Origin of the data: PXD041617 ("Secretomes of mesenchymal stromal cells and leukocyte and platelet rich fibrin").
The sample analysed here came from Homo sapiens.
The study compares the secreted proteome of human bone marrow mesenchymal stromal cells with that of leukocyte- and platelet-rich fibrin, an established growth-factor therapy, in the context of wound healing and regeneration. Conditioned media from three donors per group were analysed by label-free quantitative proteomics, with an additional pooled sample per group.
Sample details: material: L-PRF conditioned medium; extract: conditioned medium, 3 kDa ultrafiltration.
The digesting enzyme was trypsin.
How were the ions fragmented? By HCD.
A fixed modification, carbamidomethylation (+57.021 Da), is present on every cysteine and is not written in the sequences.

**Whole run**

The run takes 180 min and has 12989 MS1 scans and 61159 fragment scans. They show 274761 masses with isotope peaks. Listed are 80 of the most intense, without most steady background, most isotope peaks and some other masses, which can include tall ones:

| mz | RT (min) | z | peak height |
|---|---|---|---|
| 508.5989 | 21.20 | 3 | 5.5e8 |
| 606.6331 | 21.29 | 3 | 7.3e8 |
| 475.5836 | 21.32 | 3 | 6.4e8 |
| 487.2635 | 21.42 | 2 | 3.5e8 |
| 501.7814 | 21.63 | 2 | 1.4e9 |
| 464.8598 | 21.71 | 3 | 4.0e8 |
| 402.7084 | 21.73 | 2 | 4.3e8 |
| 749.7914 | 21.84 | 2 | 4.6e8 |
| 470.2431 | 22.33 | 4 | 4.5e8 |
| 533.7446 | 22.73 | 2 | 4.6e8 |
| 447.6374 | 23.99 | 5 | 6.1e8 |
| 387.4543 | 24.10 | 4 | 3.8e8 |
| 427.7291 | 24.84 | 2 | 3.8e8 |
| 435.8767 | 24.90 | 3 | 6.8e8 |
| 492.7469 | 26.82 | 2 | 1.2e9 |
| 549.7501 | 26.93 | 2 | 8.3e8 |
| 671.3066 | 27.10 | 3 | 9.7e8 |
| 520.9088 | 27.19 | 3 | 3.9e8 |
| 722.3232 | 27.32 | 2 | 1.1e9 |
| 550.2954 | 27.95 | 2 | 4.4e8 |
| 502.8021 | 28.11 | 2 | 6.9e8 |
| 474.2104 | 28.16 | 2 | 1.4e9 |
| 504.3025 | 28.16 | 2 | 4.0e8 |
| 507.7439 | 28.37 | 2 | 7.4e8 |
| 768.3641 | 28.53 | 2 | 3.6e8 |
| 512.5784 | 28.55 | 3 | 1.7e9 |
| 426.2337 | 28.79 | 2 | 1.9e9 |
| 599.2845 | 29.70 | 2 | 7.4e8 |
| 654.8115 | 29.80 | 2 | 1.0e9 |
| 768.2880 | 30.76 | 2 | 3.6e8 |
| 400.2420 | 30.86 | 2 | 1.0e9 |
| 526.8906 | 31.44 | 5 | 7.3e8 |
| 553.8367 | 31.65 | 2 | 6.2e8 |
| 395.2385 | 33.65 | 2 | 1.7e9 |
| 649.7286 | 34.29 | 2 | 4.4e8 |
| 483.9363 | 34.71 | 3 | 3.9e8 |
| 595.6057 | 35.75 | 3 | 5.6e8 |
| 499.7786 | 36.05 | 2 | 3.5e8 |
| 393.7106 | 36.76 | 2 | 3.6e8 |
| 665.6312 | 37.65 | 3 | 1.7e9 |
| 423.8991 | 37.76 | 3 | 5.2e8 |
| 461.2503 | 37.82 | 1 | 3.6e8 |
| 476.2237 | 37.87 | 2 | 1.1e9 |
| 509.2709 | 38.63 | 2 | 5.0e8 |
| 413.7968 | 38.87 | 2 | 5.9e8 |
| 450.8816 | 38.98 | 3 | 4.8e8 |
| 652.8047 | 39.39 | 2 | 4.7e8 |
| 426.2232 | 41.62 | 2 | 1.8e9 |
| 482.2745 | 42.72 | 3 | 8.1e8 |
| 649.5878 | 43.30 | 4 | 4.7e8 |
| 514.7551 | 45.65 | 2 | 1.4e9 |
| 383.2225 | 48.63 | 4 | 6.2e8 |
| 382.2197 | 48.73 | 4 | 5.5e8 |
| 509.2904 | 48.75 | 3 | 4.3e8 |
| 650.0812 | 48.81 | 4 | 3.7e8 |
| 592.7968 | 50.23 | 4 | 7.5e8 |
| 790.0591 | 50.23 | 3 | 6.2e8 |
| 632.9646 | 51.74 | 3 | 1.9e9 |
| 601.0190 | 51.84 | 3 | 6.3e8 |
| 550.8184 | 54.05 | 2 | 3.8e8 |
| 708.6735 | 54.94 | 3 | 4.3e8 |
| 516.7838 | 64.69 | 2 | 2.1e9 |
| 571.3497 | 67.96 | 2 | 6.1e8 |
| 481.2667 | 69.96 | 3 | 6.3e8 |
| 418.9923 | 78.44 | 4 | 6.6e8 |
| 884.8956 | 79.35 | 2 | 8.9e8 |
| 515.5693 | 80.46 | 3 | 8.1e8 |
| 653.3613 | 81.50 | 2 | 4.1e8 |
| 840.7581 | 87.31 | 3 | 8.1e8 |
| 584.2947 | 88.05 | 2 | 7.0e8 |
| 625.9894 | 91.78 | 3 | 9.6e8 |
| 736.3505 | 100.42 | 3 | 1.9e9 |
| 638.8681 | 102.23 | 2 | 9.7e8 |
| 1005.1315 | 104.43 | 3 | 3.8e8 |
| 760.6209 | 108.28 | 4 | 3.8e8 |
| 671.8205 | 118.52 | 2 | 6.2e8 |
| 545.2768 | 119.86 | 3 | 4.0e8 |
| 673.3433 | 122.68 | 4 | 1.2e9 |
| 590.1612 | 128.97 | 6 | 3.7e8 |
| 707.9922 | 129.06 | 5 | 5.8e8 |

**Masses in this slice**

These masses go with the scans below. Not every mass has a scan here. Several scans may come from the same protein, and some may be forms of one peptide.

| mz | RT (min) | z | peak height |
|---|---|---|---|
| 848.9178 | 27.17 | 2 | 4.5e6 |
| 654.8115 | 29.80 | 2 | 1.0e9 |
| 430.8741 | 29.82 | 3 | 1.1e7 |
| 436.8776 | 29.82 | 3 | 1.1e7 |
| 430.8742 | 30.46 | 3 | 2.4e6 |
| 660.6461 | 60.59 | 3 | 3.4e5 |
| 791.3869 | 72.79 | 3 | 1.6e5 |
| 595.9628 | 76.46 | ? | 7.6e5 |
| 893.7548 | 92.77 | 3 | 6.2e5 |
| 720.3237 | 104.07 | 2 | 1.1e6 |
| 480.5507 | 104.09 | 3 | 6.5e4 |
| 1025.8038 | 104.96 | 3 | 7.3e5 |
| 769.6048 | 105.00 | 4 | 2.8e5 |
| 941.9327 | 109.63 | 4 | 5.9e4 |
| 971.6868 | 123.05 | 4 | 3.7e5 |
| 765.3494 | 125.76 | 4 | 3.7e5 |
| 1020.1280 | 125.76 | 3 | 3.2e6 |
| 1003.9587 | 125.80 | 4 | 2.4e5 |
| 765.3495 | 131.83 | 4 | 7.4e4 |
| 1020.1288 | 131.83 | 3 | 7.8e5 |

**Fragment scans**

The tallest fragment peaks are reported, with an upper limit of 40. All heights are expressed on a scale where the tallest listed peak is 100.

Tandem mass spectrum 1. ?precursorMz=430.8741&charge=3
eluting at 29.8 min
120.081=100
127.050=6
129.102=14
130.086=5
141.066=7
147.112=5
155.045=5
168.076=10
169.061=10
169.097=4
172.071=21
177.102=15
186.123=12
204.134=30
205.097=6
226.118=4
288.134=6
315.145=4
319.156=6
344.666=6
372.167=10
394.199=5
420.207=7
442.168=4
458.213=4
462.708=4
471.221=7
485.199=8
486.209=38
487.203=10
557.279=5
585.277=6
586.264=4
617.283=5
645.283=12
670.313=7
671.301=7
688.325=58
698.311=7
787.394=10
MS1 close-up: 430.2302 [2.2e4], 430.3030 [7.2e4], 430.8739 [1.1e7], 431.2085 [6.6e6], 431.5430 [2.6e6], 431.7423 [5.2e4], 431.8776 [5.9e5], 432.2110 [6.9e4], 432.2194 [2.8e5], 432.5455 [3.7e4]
Peak annotations:
imm F: 120.081
y7: 688.325
b5-H2O: 486.209
y2: 204.134
GN internal: 172.071
GF-CO internal: 177.102
y1-H2O: 129.102
y2-H2O: 186.123
b4-H2O: 372.167
b2-H2O: 168.076
y8: 787.394
b2-NH3: 169.061
y4: 420.207
y10-NH3²⁺: 471.221
y7-NH3: 671.301
y7-H2O: 670.313
b6-H2O: 585.277
y7²⁺: 344.666
y3: 319.156
GF internal: 205.097
y8²⁺: 394.199
y1: 147.112
y1-NH3: 130.086
y6: 617.283
b3-H2O: 315.145
b6-NH3: 586.264
Proposed sequence: QGFGNVAT(-h2o)NTDGK
Probability correct: 0.80
Next best: anything else (0.20)
From: Fibrinogen beta chain (FGB, P02675), if the peptide is right

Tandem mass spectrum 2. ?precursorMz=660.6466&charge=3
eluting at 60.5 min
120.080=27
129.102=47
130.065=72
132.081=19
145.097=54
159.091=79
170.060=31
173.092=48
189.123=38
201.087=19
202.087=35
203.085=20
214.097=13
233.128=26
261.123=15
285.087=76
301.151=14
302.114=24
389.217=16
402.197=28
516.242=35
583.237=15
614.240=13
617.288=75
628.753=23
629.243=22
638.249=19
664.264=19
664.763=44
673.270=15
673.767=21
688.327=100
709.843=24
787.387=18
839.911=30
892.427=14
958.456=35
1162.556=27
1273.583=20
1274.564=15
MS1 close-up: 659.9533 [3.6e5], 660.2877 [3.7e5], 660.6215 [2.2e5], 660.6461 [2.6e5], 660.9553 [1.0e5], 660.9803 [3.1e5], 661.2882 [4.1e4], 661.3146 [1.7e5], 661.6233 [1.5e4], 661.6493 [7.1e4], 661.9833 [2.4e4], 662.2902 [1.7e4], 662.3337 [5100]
Peak annotations:
y7: 688.327
imm W: 159.091
y6: 617.288
AT-CO internal: 145.097
AT internal: 173.092
y1-H2O: 129.102
y5: 516.242
y10: 958.456
y16²⁺: 839.911
y4: 402.197
y12: 1162.556
imm F: 120.080
PY-CO internal: 233.128
b2: 302.114
y13-NH3: 1273.583
y8: 787.387
PYK internal: 389.217
PY internal: 261.123
y3: 301.151
Proposed sequence: WDPYKQGFGNVATNTD(-h2o)GK
Probability correct: 0.75
Next best: WDPYKQGFGNVATNT(-h2o)DGK (0.15)
Localization is not certain.
From: Fibrinogen beta chain (FGB, P02675)

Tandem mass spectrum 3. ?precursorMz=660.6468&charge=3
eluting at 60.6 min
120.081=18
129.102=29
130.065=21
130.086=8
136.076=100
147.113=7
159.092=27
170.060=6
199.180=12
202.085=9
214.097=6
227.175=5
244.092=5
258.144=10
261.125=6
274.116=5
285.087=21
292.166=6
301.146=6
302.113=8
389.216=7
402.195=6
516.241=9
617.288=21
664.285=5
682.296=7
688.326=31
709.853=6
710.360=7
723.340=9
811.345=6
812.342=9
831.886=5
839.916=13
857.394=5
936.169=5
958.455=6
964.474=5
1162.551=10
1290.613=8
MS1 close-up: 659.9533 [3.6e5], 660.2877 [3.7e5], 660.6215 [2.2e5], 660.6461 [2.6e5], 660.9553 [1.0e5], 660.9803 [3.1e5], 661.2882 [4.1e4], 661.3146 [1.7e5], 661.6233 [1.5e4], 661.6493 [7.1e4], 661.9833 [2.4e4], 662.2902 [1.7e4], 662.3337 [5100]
Peak annotations:
imm Y: 136.076
y7: 688.326
y1-H2O: 129.102
imm W: 159.092
y6: 617.288
imm F: 120.081
y16²⁺: 839.916
y12: 1162.551
y5: 516.241
b2: 302.113
y1-NH3: 130.086
y13: 1290.613
y1: 147.113
y14²⁺ iso1: 710.360
PYK internal: 389.216
y4: 402.195
y14²⁺: 709.853
YK internal: 292.166
y10: 958.455
y3: 301.146
PY internal: 261.125
b15-NH3²⁺: 831.886
b7-H2O: 857.394
a2: 274.116
Proposed sequence: WDPYKQGFGNVATNTD(-h2o)GK
Probability correct: 0.65
Next best: WDPYKQGFGNVATNT(-h2o)DGK (0.25); anything else (0.10)
Localization is not certain.
From: Fibrinogen beta chain (FGB, P02675)

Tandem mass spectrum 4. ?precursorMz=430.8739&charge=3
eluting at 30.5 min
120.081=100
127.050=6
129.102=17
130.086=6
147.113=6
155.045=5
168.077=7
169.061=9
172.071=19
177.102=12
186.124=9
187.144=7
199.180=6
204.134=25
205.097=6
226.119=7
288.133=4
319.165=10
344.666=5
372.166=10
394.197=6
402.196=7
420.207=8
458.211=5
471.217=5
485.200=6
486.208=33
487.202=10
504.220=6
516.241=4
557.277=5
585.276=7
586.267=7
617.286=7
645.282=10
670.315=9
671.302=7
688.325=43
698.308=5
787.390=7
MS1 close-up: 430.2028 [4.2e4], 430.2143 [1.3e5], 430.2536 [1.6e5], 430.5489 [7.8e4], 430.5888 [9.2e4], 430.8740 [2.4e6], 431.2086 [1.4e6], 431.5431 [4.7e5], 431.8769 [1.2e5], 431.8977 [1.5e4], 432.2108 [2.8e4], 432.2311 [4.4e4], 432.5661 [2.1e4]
Peak annotations:
imm F: 120.081
y7: 688.325
b5-H2O: 486.208
y2: 204.134
GN internal: 172.071
y1-H2O: 129.102
GF-CO internal: 177.102
b4-H2O: 372.166
y2-H2O: 186.124
y7-H2O: 670.315
b2-NH3: 169.061
b2-H2O: 168.077
y7-NH3: 671.302
b6-H2O: 585.276
y4: 402.196
y8: 787.390
y6: 617.286
b6-NH3: 586.267
b5: 504.220
GF internal: 205.097
y1: 147.113
y1-NH3: 130.086
y8²⁺: 394.197
y7²⁺: 344.666
y10-NH3²⁺: 471.217
y5: 516.241
Proposed sequence: QGFGNVATNT(-h2o)DGK
Probability correct: 0.50
Next best: QGFGNVAT(-h2o)NTDGK (0.25); QGFGNVATNTD(-h2o)GK (0.10); anything else (0.15)
Localization is not certain.
From: Fibrinogen beta chain (FGB, P02675)

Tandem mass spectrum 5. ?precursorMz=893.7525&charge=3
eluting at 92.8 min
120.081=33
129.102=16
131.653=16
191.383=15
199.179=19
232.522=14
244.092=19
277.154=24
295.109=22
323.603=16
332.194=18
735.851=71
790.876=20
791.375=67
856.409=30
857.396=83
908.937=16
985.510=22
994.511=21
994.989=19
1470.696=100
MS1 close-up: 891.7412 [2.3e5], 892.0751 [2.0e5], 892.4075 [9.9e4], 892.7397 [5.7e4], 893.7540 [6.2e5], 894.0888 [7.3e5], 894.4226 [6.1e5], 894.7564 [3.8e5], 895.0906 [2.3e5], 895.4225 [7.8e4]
Peak annotations:
y12: 1470.696
y6: 857.396
y12²⁺: 735.851
y13-NH3²⁺: 791.375
YL internal: 277.154
y7: 985.510
MY internal: 295.109
y16²⁺: 994.511
y13-H2O²⁺: 790.876
b3: 244.092
Proposed sequence: GGETSEMYLIQPDSSVKPYRVYC
Probability correct: 0.60
Next best: anything else (0.40)
From: Fibrinogen beta chain (FGB, P02675), if the peptide is right

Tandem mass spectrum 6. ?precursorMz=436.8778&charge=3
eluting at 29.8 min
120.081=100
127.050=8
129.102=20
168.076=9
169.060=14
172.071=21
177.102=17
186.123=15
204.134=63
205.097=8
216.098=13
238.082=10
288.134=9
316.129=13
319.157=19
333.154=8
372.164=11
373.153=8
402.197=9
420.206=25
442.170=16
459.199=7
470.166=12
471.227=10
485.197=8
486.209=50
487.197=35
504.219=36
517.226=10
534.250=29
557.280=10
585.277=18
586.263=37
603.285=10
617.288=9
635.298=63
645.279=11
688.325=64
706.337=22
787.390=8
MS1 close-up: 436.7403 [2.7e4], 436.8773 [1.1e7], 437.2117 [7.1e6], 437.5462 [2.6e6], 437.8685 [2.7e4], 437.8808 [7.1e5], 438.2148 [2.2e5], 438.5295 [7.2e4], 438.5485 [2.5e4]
Peak annotations:
imm F: 120.081
y7-H2O: 688.325
y2: 204.134
y6: 635.298
b5-H2O: 486.209
b6-NH3: 586.263
b5: 504.219
b5-NH3: 487.197
y5: 534.250
y4: 420.206
y7: 706.337
GN internal: 172.071
y1-H2O: 129.102
y3: 319.157
b6-H2O: 585.277
GF-CO internal: 177.102
y2-H2O: 186.123
b2-NH3: 169.060
b3-NH3: 316.129
TN internal: 216.098
b4-H2O: 372.164
b6: 603.285
y5-NH3: 517.226
b2-H2O: 168.076
y6-H2O: 617.288
y4-H2O: 402.197
b4-NH3: 373.153
y8-H2O: 787.390
GF internal: 205.097
b3: 333.154
Proposed sequence: QGFGNVATNTDGK
Probability correct: 0.99
From: Fibrinogen beta chain (FGB, P02675)

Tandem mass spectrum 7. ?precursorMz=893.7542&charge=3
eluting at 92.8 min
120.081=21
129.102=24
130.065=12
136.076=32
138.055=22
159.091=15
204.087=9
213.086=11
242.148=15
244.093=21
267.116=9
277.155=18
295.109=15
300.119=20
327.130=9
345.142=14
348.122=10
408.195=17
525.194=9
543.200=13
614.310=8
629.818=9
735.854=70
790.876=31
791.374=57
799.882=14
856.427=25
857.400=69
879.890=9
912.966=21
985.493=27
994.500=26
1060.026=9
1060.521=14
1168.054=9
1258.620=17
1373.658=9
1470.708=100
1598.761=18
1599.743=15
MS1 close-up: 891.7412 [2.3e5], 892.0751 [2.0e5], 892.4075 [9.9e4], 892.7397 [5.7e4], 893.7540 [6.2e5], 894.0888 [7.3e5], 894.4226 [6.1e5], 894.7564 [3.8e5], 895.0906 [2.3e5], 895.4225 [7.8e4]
Peak annotations:
y12: 1470.708
y12²⁺: 735.854
y6: 857.400
y13-NH3²⁺: 791.374
imm Y: 136.076
y13-H2O²⁺: 790.876
y7: 985.493
y16²⁺: 994.500
y14²⁺: 856.427
y15²⁺: 912.966
b3: 244.093
PDS internal: 300.119
YL internal: 277.155
y13: 1598.761
MYL internal: 408.195
y10: 1258.620
IQ internal: 242.148
MY internal: 295.109
y17²⁺ iso1: 1060.521
b4: 345.142
y13²⁺: 799.882
b6-H2O: 543.200
PD internal: 213.086
SEM internal: 348.122
y10²⁺: 629.818
y11: 1373.658
y17²⁺: 1060.026
y19²⁺: 1168.054
b4-H2O: 327.130
MY-CO internal: 267.116
Proposed sequence: GGETSEMYLIQPDSSVKPYRVYC
Probability correct: 0.99
From: Fibrinogen beta chain (FGB, P02675)

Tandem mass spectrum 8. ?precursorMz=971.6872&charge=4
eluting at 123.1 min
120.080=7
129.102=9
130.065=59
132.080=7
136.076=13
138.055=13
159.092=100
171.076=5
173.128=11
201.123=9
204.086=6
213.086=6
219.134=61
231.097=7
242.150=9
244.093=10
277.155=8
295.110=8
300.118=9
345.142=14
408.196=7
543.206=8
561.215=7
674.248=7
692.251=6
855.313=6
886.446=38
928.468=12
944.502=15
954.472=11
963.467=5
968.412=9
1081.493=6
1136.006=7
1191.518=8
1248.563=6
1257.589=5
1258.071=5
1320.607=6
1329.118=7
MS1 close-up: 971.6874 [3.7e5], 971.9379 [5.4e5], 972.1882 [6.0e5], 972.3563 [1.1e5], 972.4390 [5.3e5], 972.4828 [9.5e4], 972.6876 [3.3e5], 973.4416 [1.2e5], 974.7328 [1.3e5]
Peak annotations:
imm W: 159.092
y2: 219.134
b4: 345.142
imm Y: 136.076
b3: 244.093
b9: 968.412
y2-H2O: 201.123
IQ internal: 242.150
PDS internal: 300.118
YL internal: 277.155
MY internal: 295.110
b6-H2O: 543.206
b11-H2O: 1191.518
b6: 561.215
y19-H2O²⁺: 1136.006
b7-H2O: 674.248
ET internal: 231.097
MYL internal: 408.196
y23-H2O²⁺: 1329.118
b10: 1081.493
b7: 692.251
PD internal: 213.086
b8: 855.313
Proposed sequence: GGETSEMYLIQPDSSVKPYRVYCDMNTENGGWTV
Probability correct: 0.60
Next best: anything else (0.40)
From: Fibrinogen beta chain (FGB, P02675), if the peptide is right

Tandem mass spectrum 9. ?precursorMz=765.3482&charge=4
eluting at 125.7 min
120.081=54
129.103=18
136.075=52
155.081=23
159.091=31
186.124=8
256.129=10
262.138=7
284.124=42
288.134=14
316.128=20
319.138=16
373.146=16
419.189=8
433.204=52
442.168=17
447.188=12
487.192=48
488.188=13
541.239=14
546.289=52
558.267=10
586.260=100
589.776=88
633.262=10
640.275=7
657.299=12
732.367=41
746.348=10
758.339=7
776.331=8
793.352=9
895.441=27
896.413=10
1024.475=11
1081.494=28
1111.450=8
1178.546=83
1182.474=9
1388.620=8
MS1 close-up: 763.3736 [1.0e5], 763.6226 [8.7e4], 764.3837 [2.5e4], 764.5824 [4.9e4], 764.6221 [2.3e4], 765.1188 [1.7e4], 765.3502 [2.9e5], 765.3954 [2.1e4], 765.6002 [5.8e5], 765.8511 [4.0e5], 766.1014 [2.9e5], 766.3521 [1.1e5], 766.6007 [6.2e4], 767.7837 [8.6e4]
Peak annotations:
b6: 586.260
y10²⁺: 589.776
y10: 1178.546
imm F: 120.081
y4: 433.204
imm Y: 136.075
y5: 546.289
b5: 487.192
PGE internal: 284.124
y6: 732.367
imm W: 159.091
y9: 1081.494
PG internal: 155.081
b3: 316.128
y1-H2O: 129.103
FGN internal: 319.138
b4: 373.146
a3: 288.134
b7: 657.299
PGEY internal: 447.188
y8: 1024.475
a6: 558.267
PGEYWL internal: 746.348
PGEYW internal: 633.262
GK internal: 186.124
b8: 758.339
b7-NH3: 640.275
y2: 262.138
Proposed sequence: (pyro)-QGFGNVATNTDGKNYCGLPGEYWLGNDK
Probability correct: 0.99
From: Fibrinogen beta chain (FGB, P02675)

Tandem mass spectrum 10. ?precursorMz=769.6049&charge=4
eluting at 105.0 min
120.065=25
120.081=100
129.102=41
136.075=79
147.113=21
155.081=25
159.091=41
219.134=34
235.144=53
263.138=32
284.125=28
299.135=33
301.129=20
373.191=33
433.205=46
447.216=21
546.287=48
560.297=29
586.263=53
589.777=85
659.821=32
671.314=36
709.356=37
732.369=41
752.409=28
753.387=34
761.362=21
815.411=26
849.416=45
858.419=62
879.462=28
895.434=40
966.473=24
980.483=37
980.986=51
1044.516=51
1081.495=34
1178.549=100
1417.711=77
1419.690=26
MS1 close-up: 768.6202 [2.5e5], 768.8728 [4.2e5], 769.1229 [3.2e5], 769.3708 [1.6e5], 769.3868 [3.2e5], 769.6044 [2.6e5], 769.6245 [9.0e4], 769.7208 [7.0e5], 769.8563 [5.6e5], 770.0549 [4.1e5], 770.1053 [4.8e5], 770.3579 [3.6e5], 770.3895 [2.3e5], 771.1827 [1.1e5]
Against scan 9, the neutral mass is about 17.03 Da heavier. Recurring here: scan 9's y4, y5, y6, y9, y10 and y10²⁺.
Peak annotations:
y10: 1178.549
imm F: 120.081
y10²⁺: 589.777
imm Y: 136.075
b6-NH3: 586.263
y5: 546.287
y4: 433.205
y6: 732.369
imm W: 159.091
y1-H2O: 129.102
y7: 895.434
y9: 1081.495
PGE internal: 284.125
PG internal: 155.081
y1: 147.113
Proposed sequence: QGFGNVATNTDGKNYCGLPGEYWLGNDK
Probability correct: 0.90
From: Fibrinogen beta chain (FGB, P02675)

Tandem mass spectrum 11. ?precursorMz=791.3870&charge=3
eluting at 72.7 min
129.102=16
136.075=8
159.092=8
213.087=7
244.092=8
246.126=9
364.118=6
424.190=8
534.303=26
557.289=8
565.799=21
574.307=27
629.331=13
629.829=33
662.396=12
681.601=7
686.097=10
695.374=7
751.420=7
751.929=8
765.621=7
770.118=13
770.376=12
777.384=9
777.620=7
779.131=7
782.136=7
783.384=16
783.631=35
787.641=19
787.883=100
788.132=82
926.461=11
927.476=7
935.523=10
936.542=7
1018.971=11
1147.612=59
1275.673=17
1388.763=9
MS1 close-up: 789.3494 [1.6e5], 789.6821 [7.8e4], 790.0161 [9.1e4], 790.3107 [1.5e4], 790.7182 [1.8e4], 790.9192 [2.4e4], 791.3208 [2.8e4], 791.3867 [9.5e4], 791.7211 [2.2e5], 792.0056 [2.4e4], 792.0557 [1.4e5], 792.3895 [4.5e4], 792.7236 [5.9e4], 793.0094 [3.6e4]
Peak annotations:
y10: 1147.612
y11-NH3²⁺: 629.829
y10²⁺: 574.307
y4: 534.303
y10-NH3²⁺: 565.799
y11: 1275.673
y11-H2O²⁺: 629.331
y5: 662.396
y8: 935.523
y12: 1388.763
b3: 244.092
M(ox)YL internal: 424.190
imm Y: 136.075
y13²⁺: 751.420
SEM(ox) internal: 364.118
Proposed sequence: GGETSEM(ox)YLIQPDSSVKPYRV
Probability correct: 0.90
From: Fibrinogen beta chain (FGB, P02675)

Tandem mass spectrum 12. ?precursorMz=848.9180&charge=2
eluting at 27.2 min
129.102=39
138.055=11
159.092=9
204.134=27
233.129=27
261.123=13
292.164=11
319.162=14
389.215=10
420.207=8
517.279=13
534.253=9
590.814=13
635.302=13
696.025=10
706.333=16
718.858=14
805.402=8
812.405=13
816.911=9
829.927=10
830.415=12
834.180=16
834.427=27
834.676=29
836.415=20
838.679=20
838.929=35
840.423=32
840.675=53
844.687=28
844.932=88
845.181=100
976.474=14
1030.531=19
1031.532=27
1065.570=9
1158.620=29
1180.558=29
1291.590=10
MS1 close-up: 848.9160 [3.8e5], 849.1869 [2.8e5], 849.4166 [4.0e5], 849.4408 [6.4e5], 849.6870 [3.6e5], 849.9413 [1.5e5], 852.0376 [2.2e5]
Against scan 6, the neutral mass is about 388.21 Da heavier. The peaks in common include scan 6's y2, y3, y4, y5, y6 and y7.
Peak annotations:
y1-H2O: 129.102
y12: 1180.558
y2: 204.134
a2: 233.129
y7: 706.333
y10: 976.474
y3: 319.162
y14²⁺: 718.858
b4: 517.279
b2: 261.123
y6: 635.302
y13-NH3: 1291.590
b3: 389.215
y5: 534.253
y8: 805.402
y4: 420.207
Proposed sequence: PYKQGFGNVATNTDGK
Probability correct: 0.99
From: Fibrinogen beta chain (FGB, P02675)

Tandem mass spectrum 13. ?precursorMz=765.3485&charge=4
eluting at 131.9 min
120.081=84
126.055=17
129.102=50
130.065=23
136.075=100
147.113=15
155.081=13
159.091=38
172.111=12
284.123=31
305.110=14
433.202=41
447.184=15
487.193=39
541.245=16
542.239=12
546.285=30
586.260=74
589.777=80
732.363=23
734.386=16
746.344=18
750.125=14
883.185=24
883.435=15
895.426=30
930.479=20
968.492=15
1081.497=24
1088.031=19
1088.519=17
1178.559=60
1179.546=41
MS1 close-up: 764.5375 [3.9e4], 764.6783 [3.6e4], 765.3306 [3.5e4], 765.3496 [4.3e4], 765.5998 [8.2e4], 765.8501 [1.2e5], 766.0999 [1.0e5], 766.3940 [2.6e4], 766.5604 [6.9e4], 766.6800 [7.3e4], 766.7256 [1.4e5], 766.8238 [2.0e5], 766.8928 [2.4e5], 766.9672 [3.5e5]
Same precursor as scan 9, but 6 min later. Shared peaks include scan 9's b5, b6, y4, y5, y6, y9, y10 and y10²⁺.
Peak annotations:
imm Y: 136.075
imm F: 120.081
y10²⁺: 589.777
b6: 586.260
y10: 1178.559
y1-H2O: 129.102
y4: 433.202
b5: 487.193
imm W: 159.091
PGE internal: 284.123
y5: 546.285
y7: 895.426
y9: 1081.497
y6: 732.363
y13-NH3²⁺: 746.344
y9²⁺: 541.245
PGEY internal: 447.184
y1: 147.113
PG internal: 155.081
Proposed sequence: (pyro)-QGFGNVATNTDGKNYCGLPGEYWLGNDK
Probability correct: 0.90
From: Fibrinogen beta chain (FGB, P02675)

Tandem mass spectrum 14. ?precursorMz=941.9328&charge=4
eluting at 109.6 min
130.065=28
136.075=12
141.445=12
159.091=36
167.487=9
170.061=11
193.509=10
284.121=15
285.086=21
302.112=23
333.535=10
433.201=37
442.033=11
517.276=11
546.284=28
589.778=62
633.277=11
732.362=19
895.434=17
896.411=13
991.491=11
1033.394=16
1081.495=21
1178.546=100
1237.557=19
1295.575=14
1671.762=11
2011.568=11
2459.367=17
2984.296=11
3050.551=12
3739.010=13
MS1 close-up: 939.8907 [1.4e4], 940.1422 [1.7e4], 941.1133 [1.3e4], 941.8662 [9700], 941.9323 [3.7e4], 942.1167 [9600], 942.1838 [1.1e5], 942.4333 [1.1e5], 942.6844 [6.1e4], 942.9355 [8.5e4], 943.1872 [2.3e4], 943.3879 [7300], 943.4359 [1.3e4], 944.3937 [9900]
Relative to scan 10, the neutral mass is about 689.31 Da heavier. Recurring here: that scan's y4, y5, y6, y7, y9, y10 and y10²⁺.
Peak annotations:
y10: 1178.546
y10²⁺: 589.778
y4: 433.201
imm W: 159.091
y5: 546.284
b2: 302.112
y9: 1081.495
b22²⁺: 1237.557
y6: 732.362
y7: 895.434
PGE internal: 284.121
imm Y: 136.075
PYKQ internal: 517.276
y14: 1671.762
Proposed sequence: WDPYKQGFGNVATNTDGKNYCGLPGEYWLGNDK
Probability correct: 0.90
From: Fibrinogen beta chain (FGB, P02675)

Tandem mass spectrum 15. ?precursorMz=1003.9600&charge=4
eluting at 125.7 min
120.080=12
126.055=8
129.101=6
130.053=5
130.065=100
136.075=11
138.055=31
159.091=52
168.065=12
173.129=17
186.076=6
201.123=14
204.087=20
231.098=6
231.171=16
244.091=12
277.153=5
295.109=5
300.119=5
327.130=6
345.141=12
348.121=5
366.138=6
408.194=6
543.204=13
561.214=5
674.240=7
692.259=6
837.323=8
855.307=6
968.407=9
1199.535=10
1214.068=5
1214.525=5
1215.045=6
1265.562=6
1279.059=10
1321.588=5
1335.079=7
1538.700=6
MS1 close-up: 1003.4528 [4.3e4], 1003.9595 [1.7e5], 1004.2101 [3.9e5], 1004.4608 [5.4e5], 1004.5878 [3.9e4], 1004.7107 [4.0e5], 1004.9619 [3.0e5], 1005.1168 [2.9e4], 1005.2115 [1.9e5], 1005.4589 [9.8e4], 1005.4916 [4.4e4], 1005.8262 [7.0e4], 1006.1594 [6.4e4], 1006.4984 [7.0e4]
Peak annotations:
imm W: 159.091
y2: 231.171
b6-H2O: 543.204
b3: 244.091
b4: 345.141
imm Y: 136.075
b9: 968.407
b8-H2O: 837.323
b7-H2O: 674.240
MYL internal: 408.194
b8: 855.307
b4-H2O: 327.130
b7: 692.259
PDS internal: 300.119
SEM internal: 348.121
b6: 561.214
Proposed sequence: GGETSEMYLIQPDSSVKPYRVYCDM(ox)NTENGGWTVI
Probability correct: 0.45
Next best: GGETSEMYLIQPDSSVKPYRVYCDMNTENGGW(ox)TVI (0.10); anything else (0.45)
Localization is not certain.
From: Fibrinogen beta chain (FGB, P02675), if the peptide is right

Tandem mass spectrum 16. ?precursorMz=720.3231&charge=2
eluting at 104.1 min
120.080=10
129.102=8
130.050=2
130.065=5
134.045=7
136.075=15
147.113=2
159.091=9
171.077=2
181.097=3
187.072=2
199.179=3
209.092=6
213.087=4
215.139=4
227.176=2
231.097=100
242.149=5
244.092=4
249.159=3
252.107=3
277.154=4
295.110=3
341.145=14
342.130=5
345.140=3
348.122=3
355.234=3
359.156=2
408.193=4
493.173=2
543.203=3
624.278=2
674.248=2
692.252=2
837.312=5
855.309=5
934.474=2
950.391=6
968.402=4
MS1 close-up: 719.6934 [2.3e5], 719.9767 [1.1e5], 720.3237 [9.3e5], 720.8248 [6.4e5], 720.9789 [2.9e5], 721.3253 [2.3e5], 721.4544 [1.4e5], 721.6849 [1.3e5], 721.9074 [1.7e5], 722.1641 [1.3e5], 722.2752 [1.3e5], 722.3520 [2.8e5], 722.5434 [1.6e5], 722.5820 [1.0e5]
Relative to scan 7, this peptide measures about 1239.61 Da lighter. The peaks in common include that scan's b3 and b4. Moved by the same mass: that scan's y11 to 134.045 (y1 here), y12 to 231.097 (y2 here), y13 to 359.156 (y3 here).
Peak annotations:
y2: 231.097
imm Y: 136.075
y3-H2O: 341.145
y1: 134.045
b9-H2O: 950.391
b8-H2O: 837.312
IQ internal: 242.149
y3-NH3: 342.130
b9: 968.402
MYL internal: 408.193
y2-H2O: 213.087
b3: 244.092
YL internal: 277.154
YL-CO internal: 249.159
b6-H2O: 543.203
MY internal: 295.110
b4: 345.140
LI-CO internal: 199.179
SEM internal: 348.122
LIQ internal: 355.234
b7: 692.252
GE internal: 187.072
LI internal: 227.176
b7-H2O: 674.248
y3: 359.156
Proposed sequence: GGETSEMYLIQPD
Probability correct: 0.99
From: Fibrinogen beta chain (FGB, P02675)

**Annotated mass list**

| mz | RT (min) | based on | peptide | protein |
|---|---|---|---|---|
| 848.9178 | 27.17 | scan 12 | PYKQGFGNVATNTDGK | FGB |
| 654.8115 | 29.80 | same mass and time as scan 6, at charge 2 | QGFGNVATNTDGK | FGB |
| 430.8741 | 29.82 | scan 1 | QGFGNVAT(-h2o)NTDGK (uncertain) | FGB, if the peptide is right |
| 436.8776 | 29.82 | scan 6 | QGFGNVATNTDGK | FGB |
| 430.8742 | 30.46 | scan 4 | QGFGNVATNT(-h2o)DGK (site uncertain) | FGB |
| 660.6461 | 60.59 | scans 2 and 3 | WDPYKQGFGNVATNTD(-h2o)GK (site uncertain) | FGB |
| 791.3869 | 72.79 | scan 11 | GGETSEM(ox)YLIQPDSSVKPYRV | FGB |
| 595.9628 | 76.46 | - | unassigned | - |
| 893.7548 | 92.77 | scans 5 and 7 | GGETSEMYLIQPDSSVKPYRVYC | FGB |
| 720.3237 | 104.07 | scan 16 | GGETSEMYLIQPD | FGB |
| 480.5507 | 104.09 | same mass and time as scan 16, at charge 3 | GGETSEMYLIQPD | FGB |
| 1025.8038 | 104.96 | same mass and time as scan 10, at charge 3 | QGFGNVATNTDGKNYCGLPGEYWLGNDK | FGB |
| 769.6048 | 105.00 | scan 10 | QGFGNVATNTDGKNYCGLPGEYWLGNDK | FGB |
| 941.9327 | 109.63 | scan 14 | WDPYKQGFGNVATNTDGKNYCGLPGEYWLGNDK | FGB |
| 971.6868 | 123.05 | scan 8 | GGETSEMYLIQPDSSVKPYRVYCDMNTENGGWTV (uncertain) | FGB, if the peptide is right |
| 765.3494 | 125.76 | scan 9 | (pyro)-QGFGNVATNTDGKNYCGLPGEYWLGNDK | FGB |
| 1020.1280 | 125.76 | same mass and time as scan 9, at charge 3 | (pyro)-QGFGNVATNTDGKNYCGLPGEYWLGNDK | FGB |
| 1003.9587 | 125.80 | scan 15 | GGETSEMYLIQPDSSVKPYRVYCDM(ox)NTENGGWTVI (only a guess) | FGB, if the peptide is right |
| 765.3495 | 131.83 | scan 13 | (pyro)-QGFGNVATNTDGKNYCGLPGEYWLGNDK | FGB |
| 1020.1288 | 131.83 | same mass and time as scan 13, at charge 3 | (pyro)-QGFGNVATNTDGKNYCGLPGEYWLGNDK | FGB |

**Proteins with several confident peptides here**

- Scans 2, 3, 4, 6, 7, 9, 10, 11, 12, 13, 14 and 16: 8 peptides of Fibrinogen beta chain (FGB, P02675). These scans cover residues 248-270 and 296-328 of its 491 residues. Scans 1, 5, 8 and 15 may belong here too.